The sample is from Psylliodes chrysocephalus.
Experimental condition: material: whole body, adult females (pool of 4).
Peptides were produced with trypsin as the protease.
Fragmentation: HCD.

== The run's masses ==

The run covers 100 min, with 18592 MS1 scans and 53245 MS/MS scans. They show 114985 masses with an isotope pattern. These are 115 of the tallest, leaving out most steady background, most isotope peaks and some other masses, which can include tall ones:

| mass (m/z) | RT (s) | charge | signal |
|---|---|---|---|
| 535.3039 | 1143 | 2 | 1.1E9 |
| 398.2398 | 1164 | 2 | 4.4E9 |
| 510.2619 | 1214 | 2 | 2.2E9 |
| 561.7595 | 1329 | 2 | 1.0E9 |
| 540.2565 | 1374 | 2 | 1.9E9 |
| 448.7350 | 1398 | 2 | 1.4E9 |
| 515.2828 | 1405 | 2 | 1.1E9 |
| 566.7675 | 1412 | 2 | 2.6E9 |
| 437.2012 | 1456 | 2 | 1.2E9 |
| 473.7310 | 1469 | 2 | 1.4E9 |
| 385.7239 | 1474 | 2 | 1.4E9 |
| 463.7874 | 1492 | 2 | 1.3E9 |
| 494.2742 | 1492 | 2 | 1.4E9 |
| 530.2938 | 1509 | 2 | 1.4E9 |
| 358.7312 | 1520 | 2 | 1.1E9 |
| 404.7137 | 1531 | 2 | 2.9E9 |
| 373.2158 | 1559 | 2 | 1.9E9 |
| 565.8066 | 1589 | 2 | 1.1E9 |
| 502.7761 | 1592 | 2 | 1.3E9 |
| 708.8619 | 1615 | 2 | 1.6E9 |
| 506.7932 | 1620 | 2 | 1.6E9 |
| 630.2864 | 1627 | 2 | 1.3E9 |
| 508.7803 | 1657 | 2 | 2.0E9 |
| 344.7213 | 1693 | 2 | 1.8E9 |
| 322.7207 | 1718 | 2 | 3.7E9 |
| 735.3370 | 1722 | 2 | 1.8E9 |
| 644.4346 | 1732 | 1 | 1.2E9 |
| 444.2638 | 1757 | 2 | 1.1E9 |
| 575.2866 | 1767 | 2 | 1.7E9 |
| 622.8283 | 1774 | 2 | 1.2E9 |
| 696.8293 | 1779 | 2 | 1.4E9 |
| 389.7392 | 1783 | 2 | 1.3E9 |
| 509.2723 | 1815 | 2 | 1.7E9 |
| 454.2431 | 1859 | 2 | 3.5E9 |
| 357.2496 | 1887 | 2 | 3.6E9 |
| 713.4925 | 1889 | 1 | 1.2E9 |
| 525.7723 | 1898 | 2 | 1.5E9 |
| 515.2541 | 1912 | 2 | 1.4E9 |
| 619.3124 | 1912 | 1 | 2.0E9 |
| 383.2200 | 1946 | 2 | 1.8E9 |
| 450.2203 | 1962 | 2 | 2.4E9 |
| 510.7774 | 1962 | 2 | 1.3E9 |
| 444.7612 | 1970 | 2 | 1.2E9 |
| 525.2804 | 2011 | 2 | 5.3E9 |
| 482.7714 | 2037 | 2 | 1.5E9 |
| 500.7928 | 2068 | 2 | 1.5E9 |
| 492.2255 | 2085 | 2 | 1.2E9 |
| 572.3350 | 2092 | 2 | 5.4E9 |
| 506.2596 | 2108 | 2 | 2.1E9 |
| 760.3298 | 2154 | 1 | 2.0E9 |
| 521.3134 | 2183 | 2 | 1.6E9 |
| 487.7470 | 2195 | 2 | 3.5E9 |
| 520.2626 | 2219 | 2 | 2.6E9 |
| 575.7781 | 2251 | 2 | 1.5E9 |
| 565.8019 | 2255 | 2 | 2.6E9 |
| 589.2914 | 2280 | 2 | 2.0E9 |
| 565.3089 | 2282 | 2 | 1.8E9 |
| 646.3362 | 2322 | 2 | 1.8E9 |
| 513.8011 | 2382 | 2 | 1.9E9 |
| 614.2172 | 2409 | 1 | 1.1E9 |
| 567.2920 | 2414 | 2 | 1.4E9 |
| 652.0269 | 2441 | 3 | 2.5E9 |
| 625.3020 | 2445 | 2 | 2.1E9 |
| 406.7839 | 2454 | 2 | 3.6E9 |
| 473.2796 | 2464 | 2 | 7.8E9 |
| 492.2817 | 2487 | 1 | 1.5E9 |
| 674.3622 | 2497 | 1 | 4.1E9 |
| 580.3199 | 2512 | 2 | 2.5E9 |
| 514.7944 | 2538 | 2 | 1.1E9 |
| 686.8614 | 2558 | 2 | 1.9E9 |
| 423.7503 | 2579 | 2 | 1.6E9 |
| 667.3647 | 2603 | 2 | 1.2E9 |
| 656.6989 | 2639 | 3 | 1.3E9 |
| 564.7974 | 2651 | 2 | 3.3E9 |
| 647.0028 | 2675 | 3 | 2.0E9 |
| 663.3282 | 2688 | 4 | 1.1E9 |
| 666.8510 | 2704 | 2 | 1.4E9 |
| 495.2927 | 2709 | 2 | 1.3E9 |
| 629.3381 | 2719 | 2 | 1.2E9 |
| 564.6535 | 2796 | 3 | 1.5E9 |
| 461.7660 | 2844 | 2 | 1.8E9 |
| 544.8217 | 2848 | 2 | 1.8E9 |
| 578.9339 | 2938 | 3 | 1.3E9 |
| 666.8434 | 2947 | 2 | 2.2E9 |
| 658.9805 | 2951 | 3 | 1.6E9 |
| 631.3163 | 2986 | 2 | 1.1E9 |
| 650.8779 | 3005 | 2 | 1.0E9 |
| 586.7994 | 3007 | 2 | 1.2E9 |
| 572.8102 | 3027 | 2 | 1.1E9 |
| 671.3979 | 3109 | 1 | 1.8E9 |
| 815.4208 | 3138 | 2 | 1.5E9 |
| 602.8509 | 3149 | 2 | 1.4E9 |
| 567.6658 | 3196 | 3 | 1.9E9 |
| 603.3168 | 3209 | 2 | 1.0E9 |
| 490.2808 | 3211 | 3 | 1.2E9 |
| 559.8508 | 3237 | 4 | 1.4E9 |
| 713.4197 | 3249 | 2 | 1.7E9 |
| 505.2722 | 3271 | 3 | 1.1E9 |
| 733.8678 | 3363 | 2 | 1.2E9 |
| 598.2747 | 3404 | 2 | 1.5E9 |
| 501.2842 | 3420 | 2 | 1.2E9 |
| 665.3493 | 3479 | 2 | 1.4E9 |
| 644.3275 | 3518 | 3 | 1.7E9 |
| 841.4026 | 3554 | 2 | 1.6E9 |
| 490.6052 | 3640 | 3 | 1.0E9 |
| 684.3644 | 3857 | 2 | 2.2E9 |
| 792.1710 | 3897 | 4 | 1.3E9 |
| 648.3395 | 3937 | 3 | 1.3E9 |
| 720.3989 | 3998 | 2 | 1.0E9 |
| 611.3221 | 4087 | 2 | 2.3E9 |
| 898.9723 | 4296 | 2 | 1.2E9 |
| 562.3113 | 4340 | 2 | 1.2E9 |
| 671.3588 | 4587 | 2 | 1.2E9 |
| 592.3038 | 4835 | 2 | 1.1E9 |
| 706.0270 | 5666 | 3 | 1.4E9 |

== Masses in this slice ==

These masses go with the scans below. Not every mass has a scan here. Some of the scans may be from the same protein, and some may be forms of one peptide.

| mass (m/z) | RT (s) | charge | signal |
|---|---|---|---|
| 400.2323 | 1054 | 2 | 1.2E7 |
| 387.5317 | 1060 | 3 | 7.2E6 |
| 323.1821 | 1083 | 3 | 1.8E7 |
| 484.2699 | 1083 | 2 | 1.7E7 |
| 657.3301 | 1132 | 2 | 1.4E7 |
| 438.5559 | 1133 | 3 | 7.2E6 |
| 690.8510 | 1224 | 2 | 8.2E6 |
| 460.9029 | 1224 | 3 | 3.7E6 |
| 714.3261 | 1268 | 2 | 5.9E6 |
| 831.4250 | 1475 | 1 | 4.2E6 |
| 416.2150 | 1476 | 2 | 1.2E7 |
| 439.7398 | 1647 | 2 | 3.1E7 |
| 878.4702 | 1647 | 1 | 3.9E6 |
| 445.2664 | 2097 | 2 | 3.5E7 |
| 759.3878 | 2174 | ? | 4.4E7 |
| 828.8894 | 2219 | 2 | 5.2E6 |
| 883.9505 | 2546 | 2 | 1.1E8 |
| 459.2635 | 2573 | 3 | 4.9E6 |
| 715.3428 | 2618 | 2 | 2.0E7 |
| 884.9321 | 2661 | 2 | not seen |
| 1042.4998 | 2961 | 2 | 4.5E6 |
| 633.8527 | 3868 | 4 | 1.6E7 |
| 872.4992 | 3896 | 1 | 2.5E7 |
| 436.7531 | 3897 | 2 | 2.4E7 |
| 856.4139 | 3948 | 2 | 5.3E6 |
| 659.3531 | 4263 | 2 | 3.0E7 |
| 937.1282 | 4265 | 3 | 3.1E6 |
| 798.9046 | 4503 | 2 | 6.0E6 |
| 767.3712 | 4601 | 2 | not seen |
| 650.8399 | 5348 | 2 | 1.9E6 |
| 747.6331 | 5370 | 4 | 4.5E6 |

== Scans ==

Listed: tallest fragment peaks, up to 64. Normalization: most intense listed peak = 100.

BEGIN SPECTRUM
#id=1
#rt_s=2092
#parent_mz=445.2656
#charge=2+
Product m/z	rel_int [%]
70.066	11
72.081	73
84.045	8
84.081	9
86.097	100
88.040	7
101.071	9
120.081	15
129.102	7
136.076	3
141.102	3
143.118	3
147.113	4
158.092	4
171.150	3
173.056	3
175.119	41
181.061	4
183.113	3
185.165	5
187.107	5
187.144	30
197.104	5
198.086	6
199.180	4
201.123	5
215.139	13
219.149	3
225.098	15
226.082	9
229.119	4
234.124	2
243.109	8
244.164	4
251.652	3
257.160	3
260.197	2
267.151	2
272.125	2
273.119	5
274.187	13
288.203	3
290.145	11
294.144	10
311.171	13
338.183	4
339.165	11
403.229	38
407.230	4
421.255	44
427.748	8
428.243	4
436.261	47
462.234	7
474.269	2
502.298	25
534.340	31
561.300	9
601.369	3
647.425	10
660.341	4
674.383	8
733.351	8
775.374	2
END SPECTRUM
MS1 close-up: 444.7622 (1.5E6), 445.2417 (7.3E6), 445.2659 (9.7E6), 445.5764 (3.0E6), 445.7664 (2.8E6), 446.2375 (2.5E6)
Top hit: QNILFVR, almost certain, 98%
Protein: Obscurin (PSYICH_LOCUS8494, A0A9P0GFX6)
Annotation: 72.08 [V immonium], 84.05 [Q-NH3 immonium], 86.10 [L/I immonium], 101.07 [a1], 120.08 [F immonium], 158.09 [y1-NH3], 175.12 [y1], 225.10 [b2-H2O], 226.08 [b2-NH3], 243.11 [b2], 257.16 [y2-NH3], 274.19 [y2], 338.18 [b3-H2O], 339.17 [b3-NH3], 421.26 [y3], 436.26 [prec-H2O^2], 534.34 [y4], 647.43 [y5]
Likely co-fragmented peptide: KFADVGDVVIDR (3+, m/z 445.24): 290.15 [y2], 403.23 [y3], 462.23 [b4], 502.30 [y4], 561.30 [b5], 601.37 [y5], 733.35 [b7]

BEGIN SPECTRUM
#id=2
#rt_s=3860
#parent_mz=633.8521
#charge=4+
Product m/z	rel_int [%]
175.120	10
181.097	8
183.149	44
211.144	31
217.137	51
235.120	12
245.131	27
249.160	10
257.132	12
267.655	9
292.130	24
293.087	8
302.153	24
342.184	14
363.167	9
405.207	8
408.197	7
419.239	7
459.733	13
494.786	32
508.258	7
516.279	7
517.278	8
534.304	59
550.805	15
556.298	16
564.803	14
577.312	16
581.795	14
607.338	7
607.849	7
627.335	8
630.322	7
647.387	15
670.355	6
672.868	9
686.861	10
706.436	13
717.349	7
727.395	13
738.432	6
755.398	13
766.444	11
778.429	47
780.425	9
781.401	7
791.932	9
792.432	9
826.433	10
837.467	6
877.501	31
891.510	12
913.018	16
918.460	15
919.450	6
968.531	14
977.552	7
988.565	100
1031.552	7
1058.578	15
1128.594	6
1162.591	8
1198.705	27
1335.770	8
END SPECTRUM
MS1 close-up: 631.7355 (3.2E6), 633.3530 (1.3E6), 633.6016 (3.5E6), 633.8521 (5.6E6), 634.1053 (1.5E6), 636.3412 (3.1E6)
Top hit: AVMLYQAPHLAHPLPIMLPVYR picked at isotope +2, almost certain, 99%
Protein: Glycerol-3-phosphate dehydrogenase (PSYICH_LOCUS5953, A0A9P0CNW8)
Annotation: 175.12 [y1], 183.15 [int(PL-CO)], 211.14 [int(PL)], 217.14 [int(ML-CO)], 235.12 [int(PH)], 245.13 [int(ML)], 267.66 [y4^2], 292.13 [int(YQ)], 302.15 [b3], 342.18 [int(PIM)], 363.17 [int(YQA)], 408.20 [int(MLY)], 419.24 [y3-H2O], 494.79 [y8^2], 517.28 [y4-NH3], 534.30 [y4], 556.30 [int(PHLAH)], 647.39 [y5], 778.43 [y6], 877.50 [y15^2], 891.51 [y7], 913.02 [y16^2], 968.53 [y17-NH3^2], 988.57 [y8], 1058.58 [y18^2], 1198.71 [y10], 1335.77 [y11]

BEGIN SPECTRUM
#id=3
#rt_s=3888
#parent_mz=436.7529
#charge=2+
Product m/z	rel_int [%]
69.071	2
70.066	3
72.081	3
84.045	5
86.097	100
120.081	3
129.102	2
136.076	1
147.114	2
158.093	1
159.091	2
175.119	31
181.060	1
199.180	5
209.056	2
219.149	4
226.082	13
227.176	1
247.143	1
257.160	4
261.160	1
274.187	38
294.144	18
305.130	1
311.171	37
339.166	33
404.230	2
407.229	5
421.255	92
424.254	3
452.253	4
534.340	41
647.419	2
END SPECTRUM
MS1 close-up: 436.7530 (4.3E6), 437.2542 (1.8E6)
Against scan 1, the neutral mass is about 17.03 Da lighter. Shared peaks include that scan's y1, y2, y3, y4 and y5. Moved by the same mass: that scan's b2 to 226.08.
Top hit: (-17.03)-QNILFVR, almost certain, 98%
Protein: Obscurin (PSYICH_LOCUS8494, A0A9P0GFX6)
Annotation: 72.08 [V immonium], 84.05 [a1], 86.10 [L/I immonium], 120.08 [F immonium], 158.09 [y1-NH3], 175.12 [y1], 199.18 [int(IL-CO)], 209.06 [b2-NH3], 219.15 [int(FV-CO)], 226.08 [b2], 227.18 [int(IL)], 247.14 [int(FV)], 257.16 [y2-NH3], 261.16 [int(LF)], 274.19 [y2], 311.17 [a3], 339.17 [b3], 404.23 [y3-NH3], 421.26 [y3], 424.25 [a4], 452.25 [b4], 534.34 [y4], 647.42 [y5]

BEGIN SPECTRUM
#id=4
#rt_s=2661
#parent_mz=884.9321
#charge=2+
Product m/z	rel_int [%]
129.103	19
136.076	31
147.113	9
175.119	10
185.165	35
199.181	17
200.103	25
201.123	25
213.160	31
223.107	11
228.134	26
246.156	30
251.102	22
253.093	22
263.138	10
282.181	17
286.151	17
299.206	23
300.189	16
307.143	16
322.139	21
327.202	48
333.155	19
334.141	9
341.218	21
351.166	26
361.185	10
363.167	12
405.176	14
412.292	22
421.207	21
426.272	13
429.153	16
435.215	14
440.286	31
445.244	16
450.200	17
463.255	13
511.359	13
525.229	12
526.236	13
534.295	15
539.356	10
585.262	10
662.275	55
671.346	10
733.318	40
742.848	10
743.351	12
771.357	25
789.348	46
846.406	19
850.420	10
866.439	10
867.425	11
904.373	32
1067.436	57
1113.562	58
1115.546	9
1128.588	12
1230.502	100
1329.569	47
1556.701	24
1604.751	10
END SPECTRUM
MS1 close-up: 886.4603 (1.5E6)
Top hit: LVGGLVYYDGQQDDAR, almost certain, 99%
Protein: Glycerol-3-phosphate dehydrogenase (PSYICH_LOCUS5953, A0A9P0CNW8)
Annotation: 136.08 [Y immonium], 175.12 [y1], 185.17 [a2], 213.16 [b2], 228.13 [int(GGL)], 246.16 [y2], 299.21 [a4], 327.20 [b4], 361.19 [y3], 412.29 [a5], 440.29 [b5], 511.36 [a6], 539.36 [b6], 789.35 [y7], 904.37 [y8], 1067.44 [y9], 1230.50 [y10], 1329.57 [y11], 1556.70 [y14]

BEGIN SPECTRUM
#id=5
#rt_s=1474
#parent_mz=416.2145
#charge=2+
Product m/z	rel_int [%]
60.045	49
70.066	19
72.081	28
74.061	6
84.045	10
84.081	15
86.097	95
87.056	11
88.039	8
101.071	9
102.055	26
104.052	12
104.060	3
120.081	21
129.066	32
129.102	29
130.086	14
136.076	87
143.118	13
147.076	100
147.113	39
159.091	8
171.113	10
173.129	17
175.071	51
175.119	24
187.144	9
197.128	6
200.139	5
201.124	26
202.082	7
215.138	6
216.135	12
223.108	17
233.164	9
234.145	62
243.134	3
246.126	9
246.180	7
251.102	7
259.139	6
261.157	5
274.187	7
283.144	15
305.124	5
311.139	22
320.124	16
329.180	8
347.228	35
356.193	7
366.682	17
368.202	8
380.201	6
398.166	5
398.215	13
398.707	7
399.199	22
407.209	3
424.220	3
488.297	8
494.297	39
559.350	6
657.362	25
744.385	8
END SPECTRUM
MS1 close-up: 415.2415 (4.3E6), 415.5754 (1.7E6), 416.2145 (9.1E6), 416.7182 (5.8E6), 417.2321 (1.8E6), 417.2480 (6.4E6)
Top hit: SSYFLSK, almost certain, 99%
Protein: Glycerol-3-phosphate dehydrogenase (PSYICH_LOCUS5953, A0A9P0CNW8)
Annotation: 60.05 [a1], 84.08 [K-NH3 immonium], 86.10 [L/I immonium], 120.08 [F immonium], 129.10 [y1-H2O], 130.09 [y1-NH3], 136.08 [Y immonium], 147.08 [a2], 147.11 [y1], 173.13 [int(LS-CO)], 175.07 [b2], 201.12 [int(LS)], 216.14 [y2-H2O], 223.11 [int(SY-CO)], 233.16 [int(FL-CO)], 234.15 [y2], 251.10 [int(SY)], 261.16 [int(FL)], 283.14 [int(YF-CO)], 311.14 [int(YF)], 320.12 [b3-H2O], 329.18 [y5^2], 347.23 [y3], 407.21 [prec-H2O^2], 424.22 [int(YFL)], 494.30 [y4], 657.36 [y5], 744.39 [y6]

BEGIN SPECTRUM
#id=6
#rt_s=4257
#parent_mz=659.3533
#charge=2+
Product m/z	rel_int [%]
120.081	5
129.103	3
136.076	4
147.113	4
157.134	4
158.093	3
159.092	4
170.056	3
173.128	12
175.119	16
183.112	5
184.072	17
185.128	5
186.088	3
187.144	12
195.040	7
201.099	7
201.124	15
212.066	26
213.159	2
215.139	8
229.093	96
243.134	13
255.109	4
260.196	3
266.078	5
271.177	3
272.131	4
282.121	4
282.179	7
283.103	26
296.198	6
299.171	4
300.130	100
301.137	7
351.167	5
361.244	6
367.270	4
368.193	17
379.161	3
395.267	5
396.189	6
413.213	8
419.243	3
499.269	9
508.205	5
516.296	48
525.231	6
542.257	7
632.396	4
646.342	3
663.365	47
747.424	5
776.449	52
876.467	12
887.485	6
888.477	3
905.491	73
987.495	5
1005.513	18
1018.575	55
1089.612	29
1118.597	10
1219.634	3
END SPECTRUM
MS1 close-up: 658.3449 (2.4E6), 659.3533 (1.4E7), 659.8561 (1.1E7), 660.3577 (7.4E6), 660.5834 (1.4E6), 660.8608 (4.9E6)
Top hit: NNALELFPMLR, almost certain, 99%
Protein: Glycerol-3-phosphate dehydrogenase (PSYICH_LOCUS5953, A0A9P0CNW8)
Annotation: 120.08 [F immonium], 157.13 [int(AL-CO)], 158.09 [y1-NH3], 175.12 [y1], 185.13 [int(AL)], 186.09 [int(NA)], 201.10 [a2], 212.07 [b2-NH3], 215.14 [int(LE-CO)], 229.09 [b2], 243.13 [int(LE)], 271.18 [y2-NH3], 282.12 [b3-H2O], 283.10 [b3-NH3], 299.17 [int(NAL)], 300.13 [b3], 396.19 [b4-NH3], 413.21 [b4], 419.24 [y3], 499.27 [y4-NH3], 516.30 [y4], 525.23 [b5-NH3], 542.26 [b5], 646.34 [y5-NH3], 663.37 [y5], 776.45 [y6], 887.49 [y7-H2O], 905.49 [y7], 1018.58 [y8], 1089.61 [y9]
Likely co-fragmented peptide: VTIEEDGTITIK (2+, m/z 659.86): 147.11 [y1], 201.12 [b2], 260.20 [y2], 361.24 [y3], 632.40 [y6], 747.42 [y7], 876.47 [y8], 1005.51 [y9], 1118.60 [y10], 1219.63 [y11]

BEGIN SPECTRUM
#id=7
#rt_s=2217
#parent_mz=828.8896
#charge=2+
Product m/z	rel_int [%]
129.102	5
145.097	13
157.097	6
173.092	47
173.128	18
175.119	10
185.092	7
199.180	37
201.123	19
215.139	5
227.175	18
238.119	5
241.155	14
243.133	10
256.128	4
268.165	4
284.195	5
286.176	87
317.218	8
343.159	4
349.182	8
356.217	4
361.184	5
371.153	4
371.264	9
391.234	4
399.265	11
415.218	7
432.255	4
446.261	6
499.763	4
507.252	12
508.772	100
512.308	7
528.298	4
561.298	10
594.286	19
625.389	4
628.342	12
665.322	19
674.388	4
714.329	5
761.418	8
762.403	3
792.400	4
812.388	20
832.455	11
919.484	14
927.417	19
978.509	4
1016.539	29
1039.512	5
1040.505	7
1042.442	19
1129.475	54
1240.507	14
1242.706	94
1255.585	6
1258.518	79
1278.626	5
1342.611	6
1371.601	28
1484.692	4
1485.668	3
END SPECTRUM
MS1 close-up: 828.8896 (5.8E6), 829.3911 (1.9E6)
Top hit: TALIESDDFASGTSSR, almost certain, 99%
Protein: Glycerol-3-phosphate dehydrogenase (PSYICH_LOCUS5953, A0A9P0CNW8)
Annotation: 145.10 [a2], 173.09 [b2], 175.12 [y1], 199.18 [int(LI-CO)], 215.14 [int(IE-CO)], 227.18 [int(LI)], 243.13 [int(IE)], 268.17 [b3-H2O], 286.18 [b3], 349.18 [y3], 356.22 [int(LIE)], 507.25 [y5], 528.30 [b5], 594.29 [y6], 665.32 [y7], 812.39 [y8], 927.42 [y9], 1042.44 [y10], 1129.48 [y11], 1240.51 [y12-H2O], 1258.52 [y12], 1371.60 [y13], 1484.69 [y14]

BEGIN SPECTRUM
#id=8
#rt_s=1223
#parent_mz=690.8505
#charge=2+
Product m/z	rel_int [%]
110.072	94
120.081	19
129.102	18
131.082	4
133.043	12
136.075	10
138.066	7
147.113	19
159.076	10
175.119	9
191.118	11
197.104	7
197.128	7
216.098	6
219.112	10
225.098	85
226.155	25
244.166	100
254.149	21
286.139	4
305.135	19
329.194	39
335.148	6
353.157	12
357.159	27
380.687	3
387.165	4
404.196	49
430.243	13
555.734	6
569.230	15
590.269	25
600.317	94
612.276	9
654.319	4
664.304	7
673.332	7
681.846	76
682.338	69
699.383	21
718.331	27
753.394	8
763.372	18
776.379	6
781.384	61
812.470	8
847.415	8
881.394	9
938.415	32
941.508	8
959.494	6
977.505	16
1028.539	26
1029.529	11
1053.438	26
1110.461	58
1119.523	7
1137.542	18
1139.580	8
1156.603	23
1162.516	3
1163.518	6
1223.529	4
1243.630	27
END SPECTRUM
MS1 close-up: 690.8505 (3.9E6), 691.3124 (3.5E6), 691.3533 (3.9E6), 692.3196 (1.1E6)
Top hit: HSQSEIVPVC(+57.02)PK, almost certain, 99%
Protein: Collagen IV NC1 domain-containing protein (PSYICH_LOCUS9527, A0A9P0D3D8)
Annotation: 110.07 [H immonium], 129.10 [y1-H2O], 133.04 [C(cam) immonium], 147.11 [y1], 197.10 [a2], 197.13 [int(VP)], 216.10 [int(SQ)], 225.10 [b2], 226.16 [y2-H2O], 244.17 [y2], 335.15 [b3-H2O], 353.16 [b3], 357.16 [int(PVC(+57.02))], 387.17 [y3-NH3], 404.20 [y3], 569.23 [b5], 600.32 [y5], 664.30 [b6-H2O], 681.85 [prec-H2O^2], 682.34 [prec-NH3^2], 699.38 [y6], 753.39 [a7], 763.37 [b7-H2O], 781.38 [b7], 812.47 [y7], 941.51 [y8], 959.49 [b9-H2O], 977.51 [b9], 1028.54 [y9], 1119.52 [b10-H2O], 1137.54 [b10], 1139.58 [y10-NH3], 1156.60 [y10], 1243.63 [y11]
Likely co-fragmented peptide: GTIGDGYQC(+57.02)TPGR (2+, m/z 691.31): 159.08 [b2], 175.12 [y1], 329.19 [y3], 430.24 [y4], 590.27 [y5], 718.33 [y6], 881.39 [y7], 938.42 [y8], 1053.44 [y9], 1110.46 [y10]

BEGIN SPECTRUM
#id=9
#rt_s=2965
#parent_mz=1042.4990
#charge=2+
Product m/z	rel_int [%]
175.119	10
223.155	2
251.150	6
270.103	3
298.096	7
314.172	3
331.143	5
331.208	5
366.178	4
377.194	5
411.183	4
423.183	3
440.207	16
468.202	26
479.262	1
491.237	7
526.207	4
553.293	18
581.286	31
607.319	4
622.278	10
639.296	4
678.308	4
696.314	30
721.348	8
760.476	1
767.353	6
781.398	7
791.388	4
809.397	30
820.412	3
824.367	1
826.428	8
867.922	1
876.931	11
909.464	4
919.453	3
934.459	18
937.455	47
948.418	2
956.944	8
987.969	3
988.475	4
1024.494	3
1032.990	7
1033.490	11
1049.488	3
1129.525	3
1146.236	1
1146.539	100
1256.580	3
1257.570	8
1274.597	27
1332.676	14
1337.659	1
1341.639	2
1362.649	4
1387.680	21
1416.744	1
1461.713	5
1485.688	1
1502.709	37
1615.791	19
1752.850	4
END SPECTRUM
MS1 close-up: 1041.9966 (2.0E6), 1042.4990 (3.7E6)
Top hit: GLC(+57.02)HLDLQPDNVVMC(+57.02)GVR picked at isotope +1, almost certain, 99%
Protein: Obscurin (PSYICH_LOCUS8494, A0A9P0GFX6)
Annotation: 175.12 [y1], 223.16 [int(HL-CO)], 251.15 [int(HL)], 270.10 [int(C(+57.02)H-CO)], 298.10 [int(C(+57.02)H)], 331.14 [b3], 331.21 [y3], 366.18 [int(HLD)], 411.18 [int(LC(+57.02)H)], 440.21 [a4], 468.20 [b4], 479.26 [int(HLDL)], 491.24 [y4], 526.21 [int(C(+57.02)HLD)], 553.29 [a5], 581.29 [b5], 622.28 [y5], 678.31 [b6-H2O], 696.31 [b6], 721.35 [y6], 781.40 [a7], 791.39 [b7-H2O], 809.40 [b7], 820.41 [y7], 867.92 [y15-H2O^2], 876.93 [y15^2], 909.46 [a8], 919.45 [b8-H2O], 934.46 [y8], 937.46 [b8], 956.94 [y16^2], 1032.99 [prec-H2O^2], 1033.49 [prec-NH3^2], 1049.49 [y9], 1146.54 [y10], 1256.58 [y11-H2O], 1257.57 [y11-NH3], 1274.60 [y11], 1362.65 [b12], 1387.68 [y12], 1461.71 [b13], 1485.69 [y13-NH3], 1502.71 [y13], 1615.79 [y14], 1752.85 [y15]

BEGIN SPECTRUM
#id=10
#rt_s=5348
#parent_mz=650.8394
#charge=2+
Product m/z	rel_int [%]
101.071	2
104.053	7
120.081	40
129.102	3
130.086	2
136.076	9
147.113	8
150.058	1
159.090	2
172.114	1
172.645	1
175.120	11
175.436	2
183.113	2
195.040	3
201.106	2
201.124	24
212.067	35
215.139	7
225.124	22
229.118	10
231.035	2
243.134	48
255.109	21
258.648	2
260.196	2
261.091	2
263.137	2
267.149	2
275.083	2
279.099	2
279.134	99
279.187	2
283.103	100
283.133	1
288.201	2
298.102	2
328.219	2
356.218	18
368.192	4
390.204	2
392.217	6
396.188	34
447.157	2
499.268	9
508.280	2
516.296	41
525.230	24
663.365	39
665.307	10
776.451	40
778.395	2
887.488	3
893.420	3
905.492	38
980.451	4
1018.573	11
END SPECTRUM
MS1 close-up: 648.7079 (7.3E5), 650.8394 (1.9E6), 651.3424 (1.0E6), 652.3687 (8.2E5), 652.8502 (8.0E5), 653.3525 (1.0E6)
Top hit: N(-17.03)NALELFPMLR, less likely, 35%; alternatively NN(-17.03)ALELFPMLR, less likely, 35%; alternatively other, less likely, 30%
Protein: Glycerol-3-phosphate dehydrogenase (PSYICH_LOCUS5953, A0A9P0CNW8), if the peptide is right
Annotation under the best match: 104.05 [M immonium], 120.08 [F immonium], 175.12 [y1], 195.04 [b2-NH3], 212.07 [b2], 215.14 [int(LE-CO)], 225.12 [int(LE-H2O)], 243.13 [int(LE)], 255.11 [a3], 283.10 [b3], 288.20 [y2], 356.22 [int(LEL)], 368.19 [a4], 390.20 [int(ELF)], 396.19 [b4], 499.27 [y4-NH3], 516.30 [y4], 525.23 [b5], 663.37 [y5], 776.45 [y6], 887.49 [y7-H2O], 905.49 [y7], 1018.57 [y8]

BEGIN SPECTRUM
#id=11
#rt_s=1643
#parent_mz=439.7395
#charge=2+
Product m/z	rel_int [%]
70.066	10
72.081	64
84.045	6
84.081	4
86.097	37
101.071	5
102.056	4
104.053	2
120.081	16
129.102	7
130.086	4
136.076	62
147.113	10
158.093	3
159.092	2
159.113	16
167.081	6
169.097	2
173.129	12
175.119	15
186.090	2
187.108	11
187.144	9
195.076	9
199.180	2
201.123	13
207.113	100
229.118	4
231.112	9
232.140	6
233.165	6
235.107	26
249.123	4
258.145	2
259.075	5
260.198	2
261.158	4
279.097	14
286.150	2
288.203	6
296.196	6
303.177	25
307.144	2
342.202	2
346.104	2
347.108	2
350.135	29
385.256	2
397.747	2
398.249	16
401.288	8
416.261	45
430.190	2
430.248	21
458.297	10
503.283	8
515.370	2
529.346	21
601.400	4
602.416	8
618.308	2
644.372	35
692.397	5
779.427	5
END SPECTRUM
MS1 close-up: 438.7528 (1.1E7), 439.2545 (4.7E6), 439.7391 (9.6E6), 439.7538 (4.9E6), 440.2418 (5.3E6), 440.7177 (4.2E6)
Top hit: AYDIIAGR, almost certain, 99%
Protein: Glycerol-3-phosphate dehydrogenase (PSYICH_LOCUS5953, A0A9P0CNW8)
Annotation: 86.10 [L/I immonium], 136.08 [Y immonium], 158.09 [y1-NH3], 175.12 [y1], 201.12 [int(DI-CO)], 207.11 [a2], 229.12 [int(DI)], 232.14 [y2], 235.11 [b2], 279.10 [int(YD)], 286.15 [y3-NH3], 303.18 [y3], 342.20 [int(DII)], 350.14 [b3], 398.25 [y4-H2O], 416.26 [y4], 529.35 [y5], 644.37 [y6]

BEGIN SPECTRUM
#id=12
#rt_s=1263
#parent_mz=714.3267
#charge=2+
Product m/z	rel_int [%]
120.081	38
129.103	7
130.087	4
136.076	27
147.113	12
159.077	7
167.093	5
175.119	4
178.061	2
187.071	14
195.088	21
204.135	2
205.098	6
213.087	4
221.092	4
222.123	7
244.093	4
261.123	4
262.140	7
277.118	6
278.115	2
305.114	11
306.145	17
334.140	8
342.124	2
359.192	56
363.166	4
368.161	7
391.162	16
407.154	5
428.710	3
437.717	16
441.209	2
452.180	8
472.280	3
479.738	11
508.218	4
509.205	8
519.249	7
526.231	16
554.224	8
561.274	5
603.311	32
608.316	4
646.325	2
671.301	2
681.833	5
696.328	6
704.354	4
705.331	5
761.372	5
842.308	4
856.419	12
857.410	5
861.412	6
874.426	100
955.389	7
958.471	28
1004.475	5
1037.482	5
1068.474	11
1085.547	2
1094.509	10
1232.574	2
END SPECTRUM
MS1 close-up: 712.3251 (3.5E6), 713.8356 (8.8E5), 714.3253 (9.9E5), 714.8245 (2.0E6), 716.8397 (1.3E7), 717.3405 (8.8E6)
Top hit: GEFGYP(+15.99)GTP(+15.99)GTQGK, more likely than not, 75%; alternatively other, less likely, 25%
Protein: Collagen IV NC1 domain-containing protein (PSYICH_LOCUS9527, A0A9P0D3D8), if the peptide is right
Annotation: 120.08 [F immonium], 129.10 [y1-H2O], 130.09 [y1-NH3], 136.08 [Y immonium], 147.11 [y1], 159.08 [a2], 187.07 [b2], 204.14 [y2], 205.10 [int(FG)], 221.09 [int(GY)], 277.12 [int(EF)], 306.15 [a3], 334.14 [b3], 363.17 [a4], 368.16 [int(FGY)], 391.16 [b4], 428.71 [y9-H2O^2], 437.72 [y9^2], 519.25 [y10^2], 526.23 [a5], 554.22 [b5], 603.31 [y6], 704.35 [y7], 761.37 [y8], 856.42 [y9-H2O], 857.41 [y9-NH3], 874.43 [y9], 1037.48 [y10], 1094.51 [y11]

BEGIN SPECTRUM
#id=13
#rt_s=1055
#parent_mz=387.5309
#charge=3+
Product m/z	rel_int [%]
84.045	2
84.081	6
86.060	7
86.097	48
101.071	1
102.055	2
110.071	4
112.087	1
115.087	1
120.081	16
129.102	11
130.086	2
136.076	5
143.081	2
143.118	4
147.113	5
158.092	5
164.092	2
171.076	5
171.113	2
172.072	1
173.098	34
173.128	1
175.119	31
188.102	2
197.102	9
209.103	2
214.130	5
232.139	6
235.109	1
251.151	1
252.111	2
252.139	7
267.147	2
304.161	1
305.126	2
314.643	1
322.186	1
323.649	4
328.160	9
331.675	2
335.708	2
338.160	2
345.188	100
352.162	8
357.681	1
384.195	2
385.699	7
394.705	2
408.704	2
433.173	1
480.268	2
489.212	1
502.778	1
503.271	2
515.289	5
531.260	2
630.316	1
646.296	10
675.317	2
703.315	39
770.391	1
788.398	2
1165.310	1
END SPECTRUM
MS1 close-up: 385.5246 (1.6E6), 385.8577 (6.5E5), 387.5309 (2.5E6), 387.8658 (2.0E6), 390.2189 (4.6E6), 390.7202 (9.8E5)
Top hit: GRP(+15.99)GFDGIP(+15.99)GR, highly likely, 90%
Protein: Collagen IV NC1 domain-containing protein (PSYICH_LOCUS9527, A0A9P0D3D8)
Annotation: 86.10 [L/I immonium], 112.09 [R-NH3 immonium], 120.08 [F immonium], 143.08 [int(P(+15.99)G-CO)], 143.12 [int(GI-CO)], 158.09 [y1-NH3], 164.09 [b3^2], 171.08 [int(P(+15.99)G)], 171.11 [int(GI)], 173.10 [y3^2], 175.12 [y1], 197.10 [b2-NH3], 214.13 [b2], 232.14 [y2], 314.64 [b6-H2O^2], 323.65 [b6^2], 328.16 [y3-NH3], 345.19 [y3], 352.16 [b7^2], 384.20 [b4], 408.70 [b8^2], 433.17 [int(P(+15.99)GFD)], 503.27 [a5], 515.29 [y5], 531.26 [b5], 630.32 [y6], 646.30 [b6], 675.32 [a7], 703.32 [b7]

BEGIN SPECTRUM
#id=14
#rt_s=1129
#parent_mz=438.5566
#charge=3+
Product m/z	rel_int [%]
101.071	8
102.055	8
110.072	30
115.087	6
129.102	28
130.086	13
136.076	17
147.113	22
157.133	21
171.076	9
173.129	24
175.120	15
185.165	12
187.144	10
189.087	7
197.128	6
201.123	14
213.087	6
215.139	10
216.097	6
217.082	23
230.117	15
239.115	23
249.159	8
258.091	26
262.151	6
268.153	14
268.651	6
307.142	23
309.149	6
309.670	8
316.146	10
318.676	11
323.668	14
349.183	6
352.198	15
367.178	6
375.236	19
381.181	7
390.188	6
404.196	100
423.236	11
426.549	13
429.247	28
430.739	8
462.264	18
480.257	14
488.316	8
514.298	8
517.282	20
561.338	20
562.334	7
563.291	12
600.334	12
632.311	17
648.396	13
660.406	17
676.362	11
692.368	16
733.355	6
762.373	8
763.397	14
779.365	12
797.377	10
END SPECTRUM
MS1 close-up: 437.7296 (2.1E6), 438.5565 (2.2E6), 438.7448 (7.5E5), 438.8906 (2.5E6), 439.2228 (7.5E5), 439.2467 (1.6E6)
Top hit: HTIAGTTDLPC(+57.02)K, almost certain, 99%
Protein: Glycerol-3-phosphate dehydrogenase (PSYICH_LOCUS5953, A0A9P0CNW8)
Annotation: 110.07 [H immonium], 129.10 [y1-H2O], 130.09 [y1-NH3], 147.11 [y1], 239.12 [b2], 307.14 [y2], 352.20 [b3], 367.18 [y6^2], 390.19 [b8-H2O^2], 404.20 [y3], 423.24 [b4], 480.26 [b5], 517.28 [y4], 563.29 [b6-H2O], 632.31 [y5], 733.36 [y6], 779.37 [b8-H2O], 797.38 [b8]

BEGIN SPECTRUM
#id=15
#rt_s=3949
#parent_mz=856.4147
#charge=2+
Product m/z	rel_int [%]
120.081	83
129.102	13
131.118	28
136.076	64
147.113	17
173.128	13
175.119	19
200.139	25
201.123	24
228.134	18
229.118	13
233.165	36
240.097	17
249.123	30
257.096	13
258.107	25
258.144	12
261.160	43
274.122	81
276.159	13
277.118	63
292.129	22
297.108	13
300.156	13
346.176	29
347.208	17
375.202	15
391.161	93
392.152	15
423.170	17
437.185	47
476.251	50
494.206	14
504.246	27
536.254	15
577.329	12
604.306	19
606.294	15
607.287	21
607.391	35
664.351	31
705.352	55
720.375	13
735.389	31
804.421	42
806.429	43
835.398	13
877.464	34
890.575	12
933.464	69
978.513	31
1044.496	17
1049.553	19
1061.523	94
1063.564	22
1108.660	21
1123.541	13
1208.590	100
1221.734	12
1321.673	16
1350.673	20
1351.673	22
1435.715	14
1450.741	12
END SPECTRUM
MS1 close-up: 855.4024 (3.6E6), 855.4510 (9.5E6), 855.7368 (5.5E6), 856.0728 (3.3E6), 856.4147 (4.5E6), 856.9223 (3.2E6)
Top hit: FENLFQEVTQEATR, almost certain, 99%
Protein: Obscurin (PSYICH_LOCUS8494, A0A9P0GFX6)
Annotation: 120.08 [F immonium], 173.13 [int(VT-CO)], 175.12 [y1], 200.14 [int(NL-CO)], 201.12 [int(VT)], 228.13 [int(NL)], 229.12 [int(EV)], 233.17 [int(LF-CO)], 240.10 [int(QE-H2O)], 249.12 [a2], 258.11 [int(QE)], 261.16 [int(LF)], 277.12 [b2], 375.20 [int(NLF)], 391.16 [b3], 476.25 [y4], 504.25 [b4], 604.31 [y5], 705.35 [y6], 804.42 [y7], 933.46 [y8], 1044.50 [y9-NH3], 1061.52 [y9], 1208.59 [y10], 1321.67 [y11], 1435.72 [y12]

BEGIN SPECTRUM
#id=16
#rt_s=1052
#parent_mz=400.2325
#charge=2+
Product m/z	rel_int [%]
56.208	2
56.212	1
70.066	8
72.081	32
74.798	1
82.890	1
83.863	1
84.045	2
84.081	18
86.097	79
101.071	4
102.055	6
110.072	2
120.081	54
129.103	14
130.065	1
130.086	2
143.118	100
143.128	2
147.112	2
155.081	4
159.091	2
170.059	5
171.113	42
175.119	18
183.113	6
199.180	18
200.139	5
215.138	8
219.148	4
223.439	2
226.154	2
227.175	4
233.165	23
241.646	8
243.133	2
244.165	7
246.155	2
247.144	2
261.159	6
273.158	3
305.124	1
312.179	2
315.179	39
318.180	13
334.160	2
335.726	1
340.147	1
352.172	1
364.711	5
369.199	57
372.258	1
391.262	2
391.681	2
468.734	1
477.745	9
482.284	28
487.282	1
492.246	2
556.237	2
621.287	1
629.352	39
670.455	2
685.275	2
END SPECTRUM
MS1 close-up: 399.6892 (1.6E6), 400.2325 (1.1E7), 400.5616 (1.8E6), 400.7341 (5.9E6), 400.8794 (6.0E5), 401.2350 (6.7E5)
Top hit: AVFLGHR, almost certain, 99%
Protein: Obscurin (PSYICH_LOCUS8494, A0A9P0GFX6)
Annotation: 72.08 [V immonium], 86.10 [L/I immonium], 110.07 [H immonium], 120.08 [F immonium], 143.12 [a2], 171.11 [b2], 175.12 [y1], 219.15 [int(VF-CO)], 233.17 [int(FL-CO)], 241.65 [y4^2], 247.14 [int(VF)], 261.16 [int(FL)], 312.18 [y2], 315.18 [y5^2], 318.18 [b3], 352.17 [y3-NH3], 364.71 [y6^2], 369.20 [y3], 482.28 [y4], 629.35 [y5]

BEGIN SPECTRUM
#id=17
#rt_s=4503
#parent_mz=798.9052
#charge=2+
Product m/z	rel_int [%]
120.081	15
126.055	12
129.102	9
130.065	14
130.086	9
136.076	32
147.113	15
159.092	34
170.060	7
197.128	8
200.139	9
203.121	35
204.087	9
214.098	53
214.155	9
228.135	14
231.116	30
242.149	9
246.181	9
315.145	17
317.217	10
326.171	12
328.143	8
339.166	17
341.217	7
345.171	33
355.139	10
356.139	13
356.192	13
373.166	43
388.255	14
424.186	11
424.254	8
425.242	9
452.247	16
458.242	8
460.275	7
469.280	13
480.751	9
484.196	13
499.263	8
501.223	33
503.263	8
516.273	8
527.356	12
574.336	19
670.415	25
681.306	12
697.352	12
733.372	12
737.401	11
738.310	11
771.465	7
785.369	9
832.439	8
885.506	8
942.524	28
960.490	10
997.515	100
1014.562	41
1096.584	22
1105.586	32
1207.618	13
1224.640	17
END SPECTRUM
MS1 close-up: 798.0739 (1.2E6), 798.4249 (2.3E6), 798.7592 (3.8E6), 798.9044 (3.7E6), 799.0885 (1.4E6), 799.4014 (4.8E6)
Top hit: WWQVPYYWAGIK, almost certain, 99%
Protein: Glycerol-3-phosphate dehydrogenase (PSYICH_LOCUS5953, A0A9P0CNW8)
Annotation: 129.10 [y1-H2O], 130.09 [y1-NH3], 136.08 [Y immonium], 147.11 [y1], 159.09 [W immonium], 197.13 [int(VP)], 200.14 [int(QV-CO)], 228.14 [int(QV)], 242.15 [int(AGI)], 315.15 [int(WQ)], 317.22 [y3], 345.17 [a2], 373.17 [b2], 388.26 [y4], 424.19 [int(PYY)], 484.20 [b3-NH3], 499.26 [y8^2], 501.22 [b3], 574.34 [y5], 681.31 [int(PYYWA)], 697.35 [b5], 737.40 [y6], 997.52 [y8], 1096.58 [y9], 1207.62 [y10-NH3], 1224.64 [y10]
Likely co-fragmented peptide: MVVGAFGAVAGAASVYGNTPIDVVK (3+, m/z 798.42): 231.12 [b2], 246.18 [y2], 458.24 [b5], 460.28 [y4], 670.42 [y6], 733.37 [b8], 771.47 [y7], 832.44 [b9], 885.51 [y8], 942.52 [y9], 1105.59 [y10]

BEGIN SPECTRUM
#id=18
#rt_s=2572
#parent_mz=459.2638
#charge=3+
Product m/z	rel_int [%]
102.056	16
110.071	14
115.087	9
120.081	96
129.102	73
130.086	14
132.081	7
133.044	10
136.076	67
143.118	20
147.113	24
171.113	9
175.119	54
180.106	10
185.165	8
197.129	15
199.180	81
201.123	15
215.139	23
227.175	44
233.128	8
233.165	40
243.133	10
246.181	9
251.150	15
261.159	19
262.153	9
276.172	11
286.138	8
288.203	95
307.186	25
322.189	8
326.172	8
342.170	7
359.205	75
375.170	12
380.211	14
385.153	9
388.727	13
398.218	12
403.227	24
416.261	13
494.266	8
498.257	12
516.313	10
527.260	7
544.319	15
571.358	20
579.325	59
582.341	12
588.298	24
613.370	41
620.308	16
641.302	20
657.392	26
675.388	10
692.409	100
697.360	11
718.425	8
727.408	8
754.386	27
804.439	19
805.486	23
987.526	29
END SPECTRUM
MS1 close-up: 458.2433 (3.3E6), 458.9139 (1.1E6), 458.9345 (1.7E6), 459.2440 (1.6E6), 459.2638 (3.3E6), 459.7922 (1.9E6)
Top hit: IFKPYNPLDIR, almost certain, 99%
Protein: RRM domain-containing protein (PSYICH_LOCUS8281, A0A9P0GE84)
Annotation: 120.08 [F immonium], 136.08 [Y immonium], 175.12 [y1], 233.17 [a2], 261.16 [b2], 288.20 [y2], 307.19 [y5^2], 326.17 [int(PLD)], 403.23 [y3], 494.27 [y8^2], 516.31 [y4], 613.37 [y5], 727.41 [y6], 987.53 [y8]

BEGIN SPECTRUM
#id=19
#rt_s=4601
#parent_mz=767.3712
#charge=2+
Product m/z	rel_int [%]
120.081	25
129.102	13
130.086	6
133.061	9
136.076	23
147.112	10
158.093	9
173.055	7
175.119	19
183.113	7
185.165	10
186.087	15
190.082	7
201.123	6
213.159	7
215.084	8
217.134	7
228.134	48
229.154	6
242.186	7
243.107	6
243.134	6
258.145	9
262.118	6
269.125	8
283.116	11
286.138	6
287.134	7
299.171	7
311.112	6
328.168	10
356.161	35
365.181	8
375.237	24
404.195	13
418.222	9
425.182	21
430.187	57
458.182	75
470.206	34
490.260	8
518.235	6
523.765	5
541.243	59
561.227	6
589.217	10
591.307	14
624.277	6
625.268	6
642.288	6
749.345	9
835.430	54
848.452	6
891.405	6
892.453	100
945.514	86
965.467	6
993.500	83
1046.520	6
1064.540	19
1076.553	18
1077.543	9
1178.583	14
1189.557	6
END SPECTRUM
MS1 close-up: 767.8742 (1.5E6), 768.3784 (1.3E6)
Top hit: C(+39.99)VINATGPFTDSIR, more likely than not, 70%; alternatively other, less likely, 30%
Protein: Glycerol-3-phosphate dehydrogenase (PSYICH_LOCUS5953, A0A9P0CNW8), if the peptide is right
Annotation: 120.08 [F immonium], 158.09 [y1-NH3], 175.12 [y1], 183.11 [int(SI-H2O)], 185.17 [int(VI-CO)], 186.09 [int(NA)], 201.12 [int(SI)], 213.16 [int(VI)], 215.08 [a2], 228.13 [int(IN)], 269.13 [int(NAT-H2O)], 287.13 [int(NAT)], 299.17 [int(INA)], 328.17 [a3], 356.16 [b3], 375.24 [y3], 418.22 [y7^2], 470.21 [b4], 490.26 [y4], 523.77 [y10-H2O^2], 541.24 [b5], 591.31 [y5], 624.28 [b6-H2O], 625.27 [b6-NH3], 642.29 [b6], 835.43 [y7], 892.45 [y8], 993.50 [y9], 1046.52 [y10-H2O], 1064.54 [y10], 1178.58 [y11]

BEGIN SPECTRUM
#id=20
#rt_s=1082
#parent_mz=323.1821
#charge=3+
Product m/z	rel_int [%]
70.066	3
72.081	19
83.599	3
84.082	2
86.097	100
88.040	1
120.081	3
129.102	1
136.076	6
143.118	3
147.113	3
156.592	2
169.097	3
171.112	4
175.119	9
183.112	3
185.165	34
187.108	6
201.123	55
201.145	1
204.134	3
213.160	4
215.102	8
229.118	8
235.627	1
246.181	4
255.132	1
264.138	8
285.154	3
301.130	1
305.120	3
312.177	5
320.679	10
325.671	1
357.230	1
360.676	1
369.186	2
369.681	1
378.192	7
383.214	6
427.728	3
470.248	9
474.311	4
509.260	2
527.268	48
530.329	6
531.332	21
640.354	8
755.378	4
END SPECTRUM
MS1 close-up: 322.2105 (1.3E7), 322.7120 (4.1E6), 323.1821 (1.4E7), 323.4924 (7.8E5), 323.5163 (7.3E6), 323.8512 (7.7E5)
Top hit: LVDLGSAHR, almost certain, 99%
Protein: Obscurin (PSYICH_LOCUS8494, A0A9P0GFX6)
Annotation: 72.08 [V immonium], 86.10 [L/I immonium], 88.04 [D immonium], 143.12 [int(LG-CO)], 156.59 [y2^2], 171.11 [int(LG)], 175.12 [y1], 185.17 [a2], 187.11 [int(VD-CO)], 201.12 [int(DL-CO)], 213.16 [b2], 215.10 [int(VD)], 229.12 [int(DL)], 235.63 [y4^2], 255.13 [y5-H2O^2], 264.14 [y5^2], 312.18 [y2], 320.68 [y6^2], 369.19 [y7-H2O^2], 369.68 [y7-NH3^2], 378.19 [y7^2], 383.21 [y3], 427.73 [y8^2], 470.25 [y4], 509.26 [y5-H2O], 527.27 [y5], 640.35 [y6], 755.38 [y7]

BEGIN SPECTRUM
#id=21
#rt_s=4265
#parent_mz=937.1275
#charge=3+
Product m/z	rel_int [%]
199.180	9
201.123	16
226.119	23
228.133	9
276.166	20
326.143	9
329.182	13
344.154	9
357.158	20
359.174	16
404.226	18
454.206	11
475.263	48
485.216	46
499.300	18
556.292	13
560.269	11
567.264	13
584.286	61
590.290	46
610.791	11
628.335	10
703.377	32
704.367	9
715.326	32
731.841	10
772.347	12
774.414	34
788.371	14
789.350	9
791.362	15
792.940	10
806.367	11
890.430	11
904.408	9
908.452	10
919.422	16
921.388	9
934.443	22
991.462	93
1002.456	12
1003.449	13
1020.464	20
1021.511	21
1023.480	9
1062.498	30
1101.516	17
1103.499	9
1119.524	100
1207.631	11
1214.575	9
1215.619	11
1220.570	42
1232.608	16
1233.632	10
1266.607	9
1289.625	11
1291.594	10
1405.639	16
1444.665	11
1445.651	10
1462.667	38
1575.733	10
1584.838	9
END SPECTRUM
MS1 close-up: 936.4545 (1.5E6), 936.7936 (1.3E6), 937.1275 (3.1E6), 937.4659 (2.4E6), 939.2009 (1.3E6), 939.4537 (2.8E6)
Top hit: SLQTDNFDVVIIGGGATGAGC(+57.02)ALDAQTR picked at isotope +2, almost certain, 99%
Protein: Glycerol-3-phosphate dehydrogenase (PSYICH_LOCUS5953, A0A9P0CNW8)
Annotation: 201.12 [b2], 228.13 [int(IGG)], 276.17 [y2], 329.18 [b3], 404.23 [y3], 475.26 [y4], 560.27 [y11^2], 590.29 [y5], 610.79 [y12^2], 703.38 [y6], 731.84 [y16^2], 774.41 [y7], 788.37 [y17^2], 789.35 [b7-NH3], 806.37 [b7], 921.39 [b8], 934.44 [y8], 991.46 [y9], 1002.46 [b9-H2O], 1003.45 [b9-NH3], 1020.46 [b9], 1062.50 [y10], 1101.52 [b10-H2O], 1119.52 [b10], 1220.57 [y12], 1232.61 [b11], 1291.59 [y13], 1405.64 [y15], 1444.67 [y16-H2O], 1445.65 [y16-NH3], 1462.67 [y16], 1575.73 [y17]

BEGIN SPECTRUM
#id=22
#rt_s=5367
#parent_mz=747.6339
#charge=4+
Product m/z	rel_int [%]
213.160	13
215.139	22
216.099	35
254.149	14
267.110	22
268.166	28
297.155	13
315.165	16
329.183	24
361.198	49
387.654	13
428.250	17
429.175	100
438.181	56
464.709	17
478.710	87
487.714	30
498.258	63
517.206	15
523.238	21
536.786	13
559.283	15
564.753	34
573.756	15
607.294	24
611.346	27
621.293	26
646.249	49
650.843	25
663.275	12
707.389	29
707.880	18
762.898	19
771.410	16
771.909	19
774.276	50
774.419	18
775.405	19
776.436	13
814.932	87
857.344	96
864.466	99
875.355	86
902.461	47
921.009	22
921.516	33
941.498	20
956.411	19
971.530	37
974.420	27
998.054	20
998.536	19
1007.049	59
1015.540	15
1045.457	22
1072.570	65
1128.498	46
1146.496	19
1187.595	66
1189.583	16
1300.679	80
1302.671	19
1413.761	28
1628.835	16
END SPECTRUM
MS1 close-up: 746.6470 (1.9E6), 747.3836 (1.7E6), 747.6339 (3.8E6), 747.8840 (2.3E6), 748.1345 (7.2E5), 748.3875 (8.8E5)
Top hit: HEYSEQTVATIVSQILDGLQYLHWR picked at isotope +1, almost certain, 99%
Protein: Obscurin (PSYICH_LOCUS8494, A0A9P0GFX6)
Annotation: 213.16 [int(IV)], 215.14 [int(TI)], 216.10 [int(SQ)], 267.11 [b2], 297.16 [int(VSQ-H2O)], 315.17 [int(VSQ)], 329.18 [int(QTV)], 361.20 [y2], 387.65 [b6^2], 428.25 [int(IVSQ)], 429.18 [b7-H2O^2], 438.18 [b7^2], 478.71 [b8-H2O^2], 487.71 [b8^2], 498.26 [y3], 517.21 [b4], 523.24 [b9^2], 536.79 [y8^2], 564.75 [b10-H2O^2], 573.76 [b10^2], 611.35 [y4], 621.29 [b11-H2O^2], 646.25 [b5], 650.84 [y10^2], 707.39 [y11^2], 762.90 [y12-NH3^2], 771.41 [y12^2], 771.91 [y12^2 M+1], 814.93 [y13^2], 857.34 [b7-H2O], 864.47 [y14^2], 875.36 [b7], 902.46 [y6], 921.01 [y15^2], 921.52 [y15^2 M+1], 956.41 [b8-H2O], 971.53 [y16^2], 974.42 [b8], 998.05 [y17-H2O^2], 1007.05 [y17^2], 1015.54 [y7], 1045.46 [b9], 1072.57 [y8], 1128.50 [b10-H2O], 1146.50 [b10], 1187.60 [y9], 1300.68 [y10], 1413.76 [y11], 1628.84 [y13]

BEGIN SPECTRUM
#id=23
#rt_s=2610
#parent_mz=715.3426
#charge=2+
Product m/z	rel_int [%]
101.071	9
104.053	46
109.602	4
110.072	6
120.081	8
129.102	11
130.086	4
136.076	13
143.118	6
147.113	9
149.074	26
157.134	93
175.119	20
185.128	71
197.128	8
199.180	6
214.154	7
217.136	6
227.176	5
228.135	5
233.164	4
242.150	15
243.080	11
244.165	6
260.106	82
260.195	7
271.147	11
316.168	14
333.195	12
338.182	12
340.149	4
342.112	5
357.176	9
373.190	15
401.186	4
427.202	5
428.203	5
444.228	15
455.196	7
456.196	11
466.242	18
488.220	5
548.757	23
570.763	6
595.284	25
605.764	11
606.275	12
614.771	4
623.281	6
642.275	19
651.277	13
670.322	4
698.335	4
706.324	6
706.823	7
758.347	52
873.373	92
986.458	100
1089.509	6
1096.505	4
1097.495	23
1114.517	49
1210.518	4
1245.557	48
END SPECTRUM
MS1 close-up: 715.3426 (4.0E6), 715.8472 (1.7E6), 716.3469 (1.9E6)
Top hit: AIMQLDYEQYR, almost certain, 99%
Protein: Glycerol-3-phosphate dehydrogenase (PSYICH_LOCUS5953, A0A9P0CNW8)
Annotation: 101.07 [Q immonium], 104.05 [M immonium], 136.08 [Y immonium], 157.13 [a2], 175.12 [y1], 185.13 [b2], 214.15 [int(QL-CO)], 242.15 [int(QL)], 260.11 [int(MQ)], 316.17 [b3], 338.18 [y2], 357.18 [int(QLD)], 373.19 [int(IMQ)], 427.20 [b4-NH3], 444.23 [b4], 466.24 [y3], 488.22 [int(MQLD)], 548.76 [y8-H2O^2], 595.28 [y4], 614.77 [y9-NH3^2], 623.28 [y9^2], 706.82 [prec-NH3^2], 758.35 [y5], 873.37 [y6], 986.46 [y7], 1096.51 [y8-H2O], 1097.50 [y8-NH3], 1114.52 [y8], 1245.56 [y9]

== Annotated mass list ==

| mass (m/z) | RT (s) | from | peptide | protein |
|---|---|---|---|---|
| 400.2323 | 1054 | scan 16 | AVFLGHR | Obscurin (A0A9P0GFX6) |
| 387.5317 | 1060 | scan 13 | GRP(+15.99)GFDGIP(+15.99)GR | Collagen IV NC1 domain-containing protein (A0A9P0D3D8) |
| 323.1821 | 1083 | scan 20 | LVDLGSAHR | Obscurin (A0A9P0GFX6) |
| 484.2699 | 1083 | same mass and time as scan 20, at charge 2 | LVDLGSAHR | Obscurin (A0A9P0GFX6) |
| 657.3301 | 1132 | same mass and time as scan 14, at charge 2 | HTIAGTTDLPC(+57.02)K | Glycerol-3-phosphate dehydrogenase (A0A9P0CNW8) |
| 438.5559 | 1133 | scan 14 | HTIAGTTDLPC(+57.02)K | Glycerol-3-phosphate dehydrogenase (A0A9P0CNW8) |
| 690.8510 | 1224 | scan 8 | HSQSEIVPVC(+57.02)PK | Collagen IV NC1 domain-containing protein (A0A9P0D3D8) |
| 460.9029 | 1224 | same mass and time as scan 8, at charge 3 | HSQSEIVPVC(+57.02)PK | Collagen IV NC1 domain-containing protein (A0A9P0D3D8) |
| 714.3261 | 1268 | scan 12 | GEFGYP(+15.99)GTP(+15.99)GTQGK (uncertain) | Collagen IV NC1 domain-containing protein (A0A9P0D3D8), if the peptide is right |
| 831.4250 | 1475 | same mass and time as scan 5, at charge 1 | SSYFLSK | Glycerol-3-phosphate dehydrogenase (A0A9P0CNW8) |
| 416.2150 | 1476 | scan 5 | SSYFLSK | Glycerol-3-phosphate dehydrogenase (A0A9P0CNW8) |
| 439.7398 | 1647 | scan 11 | AYDIIAGR | Glycerol-3-phosphate dehydrogenase (A0A9P0CNW8) |
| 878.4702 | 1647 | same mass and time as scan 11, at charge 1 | AYDIIAGR | Glycerol-3-phosphate dehydrogenase (A0A9P0CNW8) |
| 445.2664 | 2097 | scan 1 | QNILFVR | Obscurin (A0A9P0GFX6) |
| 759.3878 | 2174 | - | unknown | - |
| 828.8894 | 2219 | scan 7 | TALIESDDFASGTSSR | Glycerol-3-phosphate dehydrogenase (A0A9P0CNW8) |
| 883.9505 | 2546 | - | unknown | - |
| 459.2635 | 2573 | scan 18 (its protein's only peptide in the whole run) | IFKPYNPLDIR | RRM domain-containing protein (A0A9P0GE84) (rests on one peptide) |
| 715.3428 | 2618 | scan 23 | AIMQLDYEQYR | Glycerol-3-phosphate dehydrogenase (A0A9P0CNW8) |
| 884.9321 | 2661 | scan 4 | LVGGLVYYDGQQDDAR | Glycerol-3-phosphate dehydrogenase (A0A9P0CNW8) |
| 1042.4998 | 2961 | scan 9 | GLC(+57.02)HLDLQPDNVVMC(+57.02)GVR picked at isotope +1 | Obscurin (A0A9P0GFX6) |
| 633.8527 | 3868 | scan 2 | AVMLYQAPHLAHPLPIMLPVYR picked at isotope +2 | Glycerol-3-phosphate dehydrogenase (A0A9P0CNW8) |
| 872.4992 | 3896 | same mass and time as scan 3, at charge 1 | (-17.03)-QNILFVR | Obscurin (A0A9P0GFX6) |
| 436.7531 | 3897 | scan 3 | (-17.03)-QNILFVR | Obscurin (A0A9P0GFX6) |
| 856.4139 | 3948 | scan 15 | FENLFQEVTQEATR | Obscurin (A0A9P0GFX6) |
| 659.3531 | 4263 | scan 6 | NNALELFPMLR | Glycerol-3-phosphate dehydrogenase (A0A9P0CNW8) |
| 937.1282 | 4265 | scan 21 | SLQTDNFDVVIIGGGATGAGC(+57.02)ALDAQTR picked at isotope +2 | Glycerol-3-phosphate dehydrogenase (A0A9P0CNW8) |
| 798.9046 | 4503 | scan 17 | WWQVPYYWAGIK | Glycerol-3-phosphate dehydrogenase (A0A9P0CNW8) |
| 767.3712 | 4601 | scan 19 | C(+39.99)VINATGPFTDSIR (uncertain) | Glycerol-3-phosphate dehydrogenase (A0A9P0CNW8), if the peptide is right |
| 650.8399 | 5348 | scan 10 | N(-17.03)NALELFPMLR (only a guess) | Glycerol-3-phosphate dehydrogenase (A0A9P0CNW8), if the peptide is right |
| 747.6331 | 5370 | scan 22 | HEYSEQTVATIVSQILDGLQYLHWR picked at isotope +1 | Obscurin (A0A9P0GFX6) |

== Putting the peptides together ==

- Scans 1, 3, 9, 15, 16, 20 and 22: 6 peptides of Obscurin (PSYICH_LOCUS8494, A0A9P0GFX6). These scans cover residues 4213-4255, 4261-4269, 4329-4335, 4338-4351 and 4389-4395 of its 4436 residues.
- Scans 2, 4, 5, 6, 7, 11, 14, 17, 21 and 23: 10 peptides of Glycerol-3-phosphate dehydrogenase (PSYICH_LOCUS5953, A0A9P0CNW8). These scans cover residues 61-88, 92-107, 122-132, 142-183, 188-205, 209-224 and 344-355 of its 727 residues. Scans 10 and 19 may belong here too.
- Scans 8 and 13: 2 peptides of Collagen IV NC1 domain-containing protein (PSYICH_LOCUS9527, A0A9P0D3D8). These scans cover residues 1286-1296 and 1543-1554 of its 1874 residues. Scan 12 may belong here too.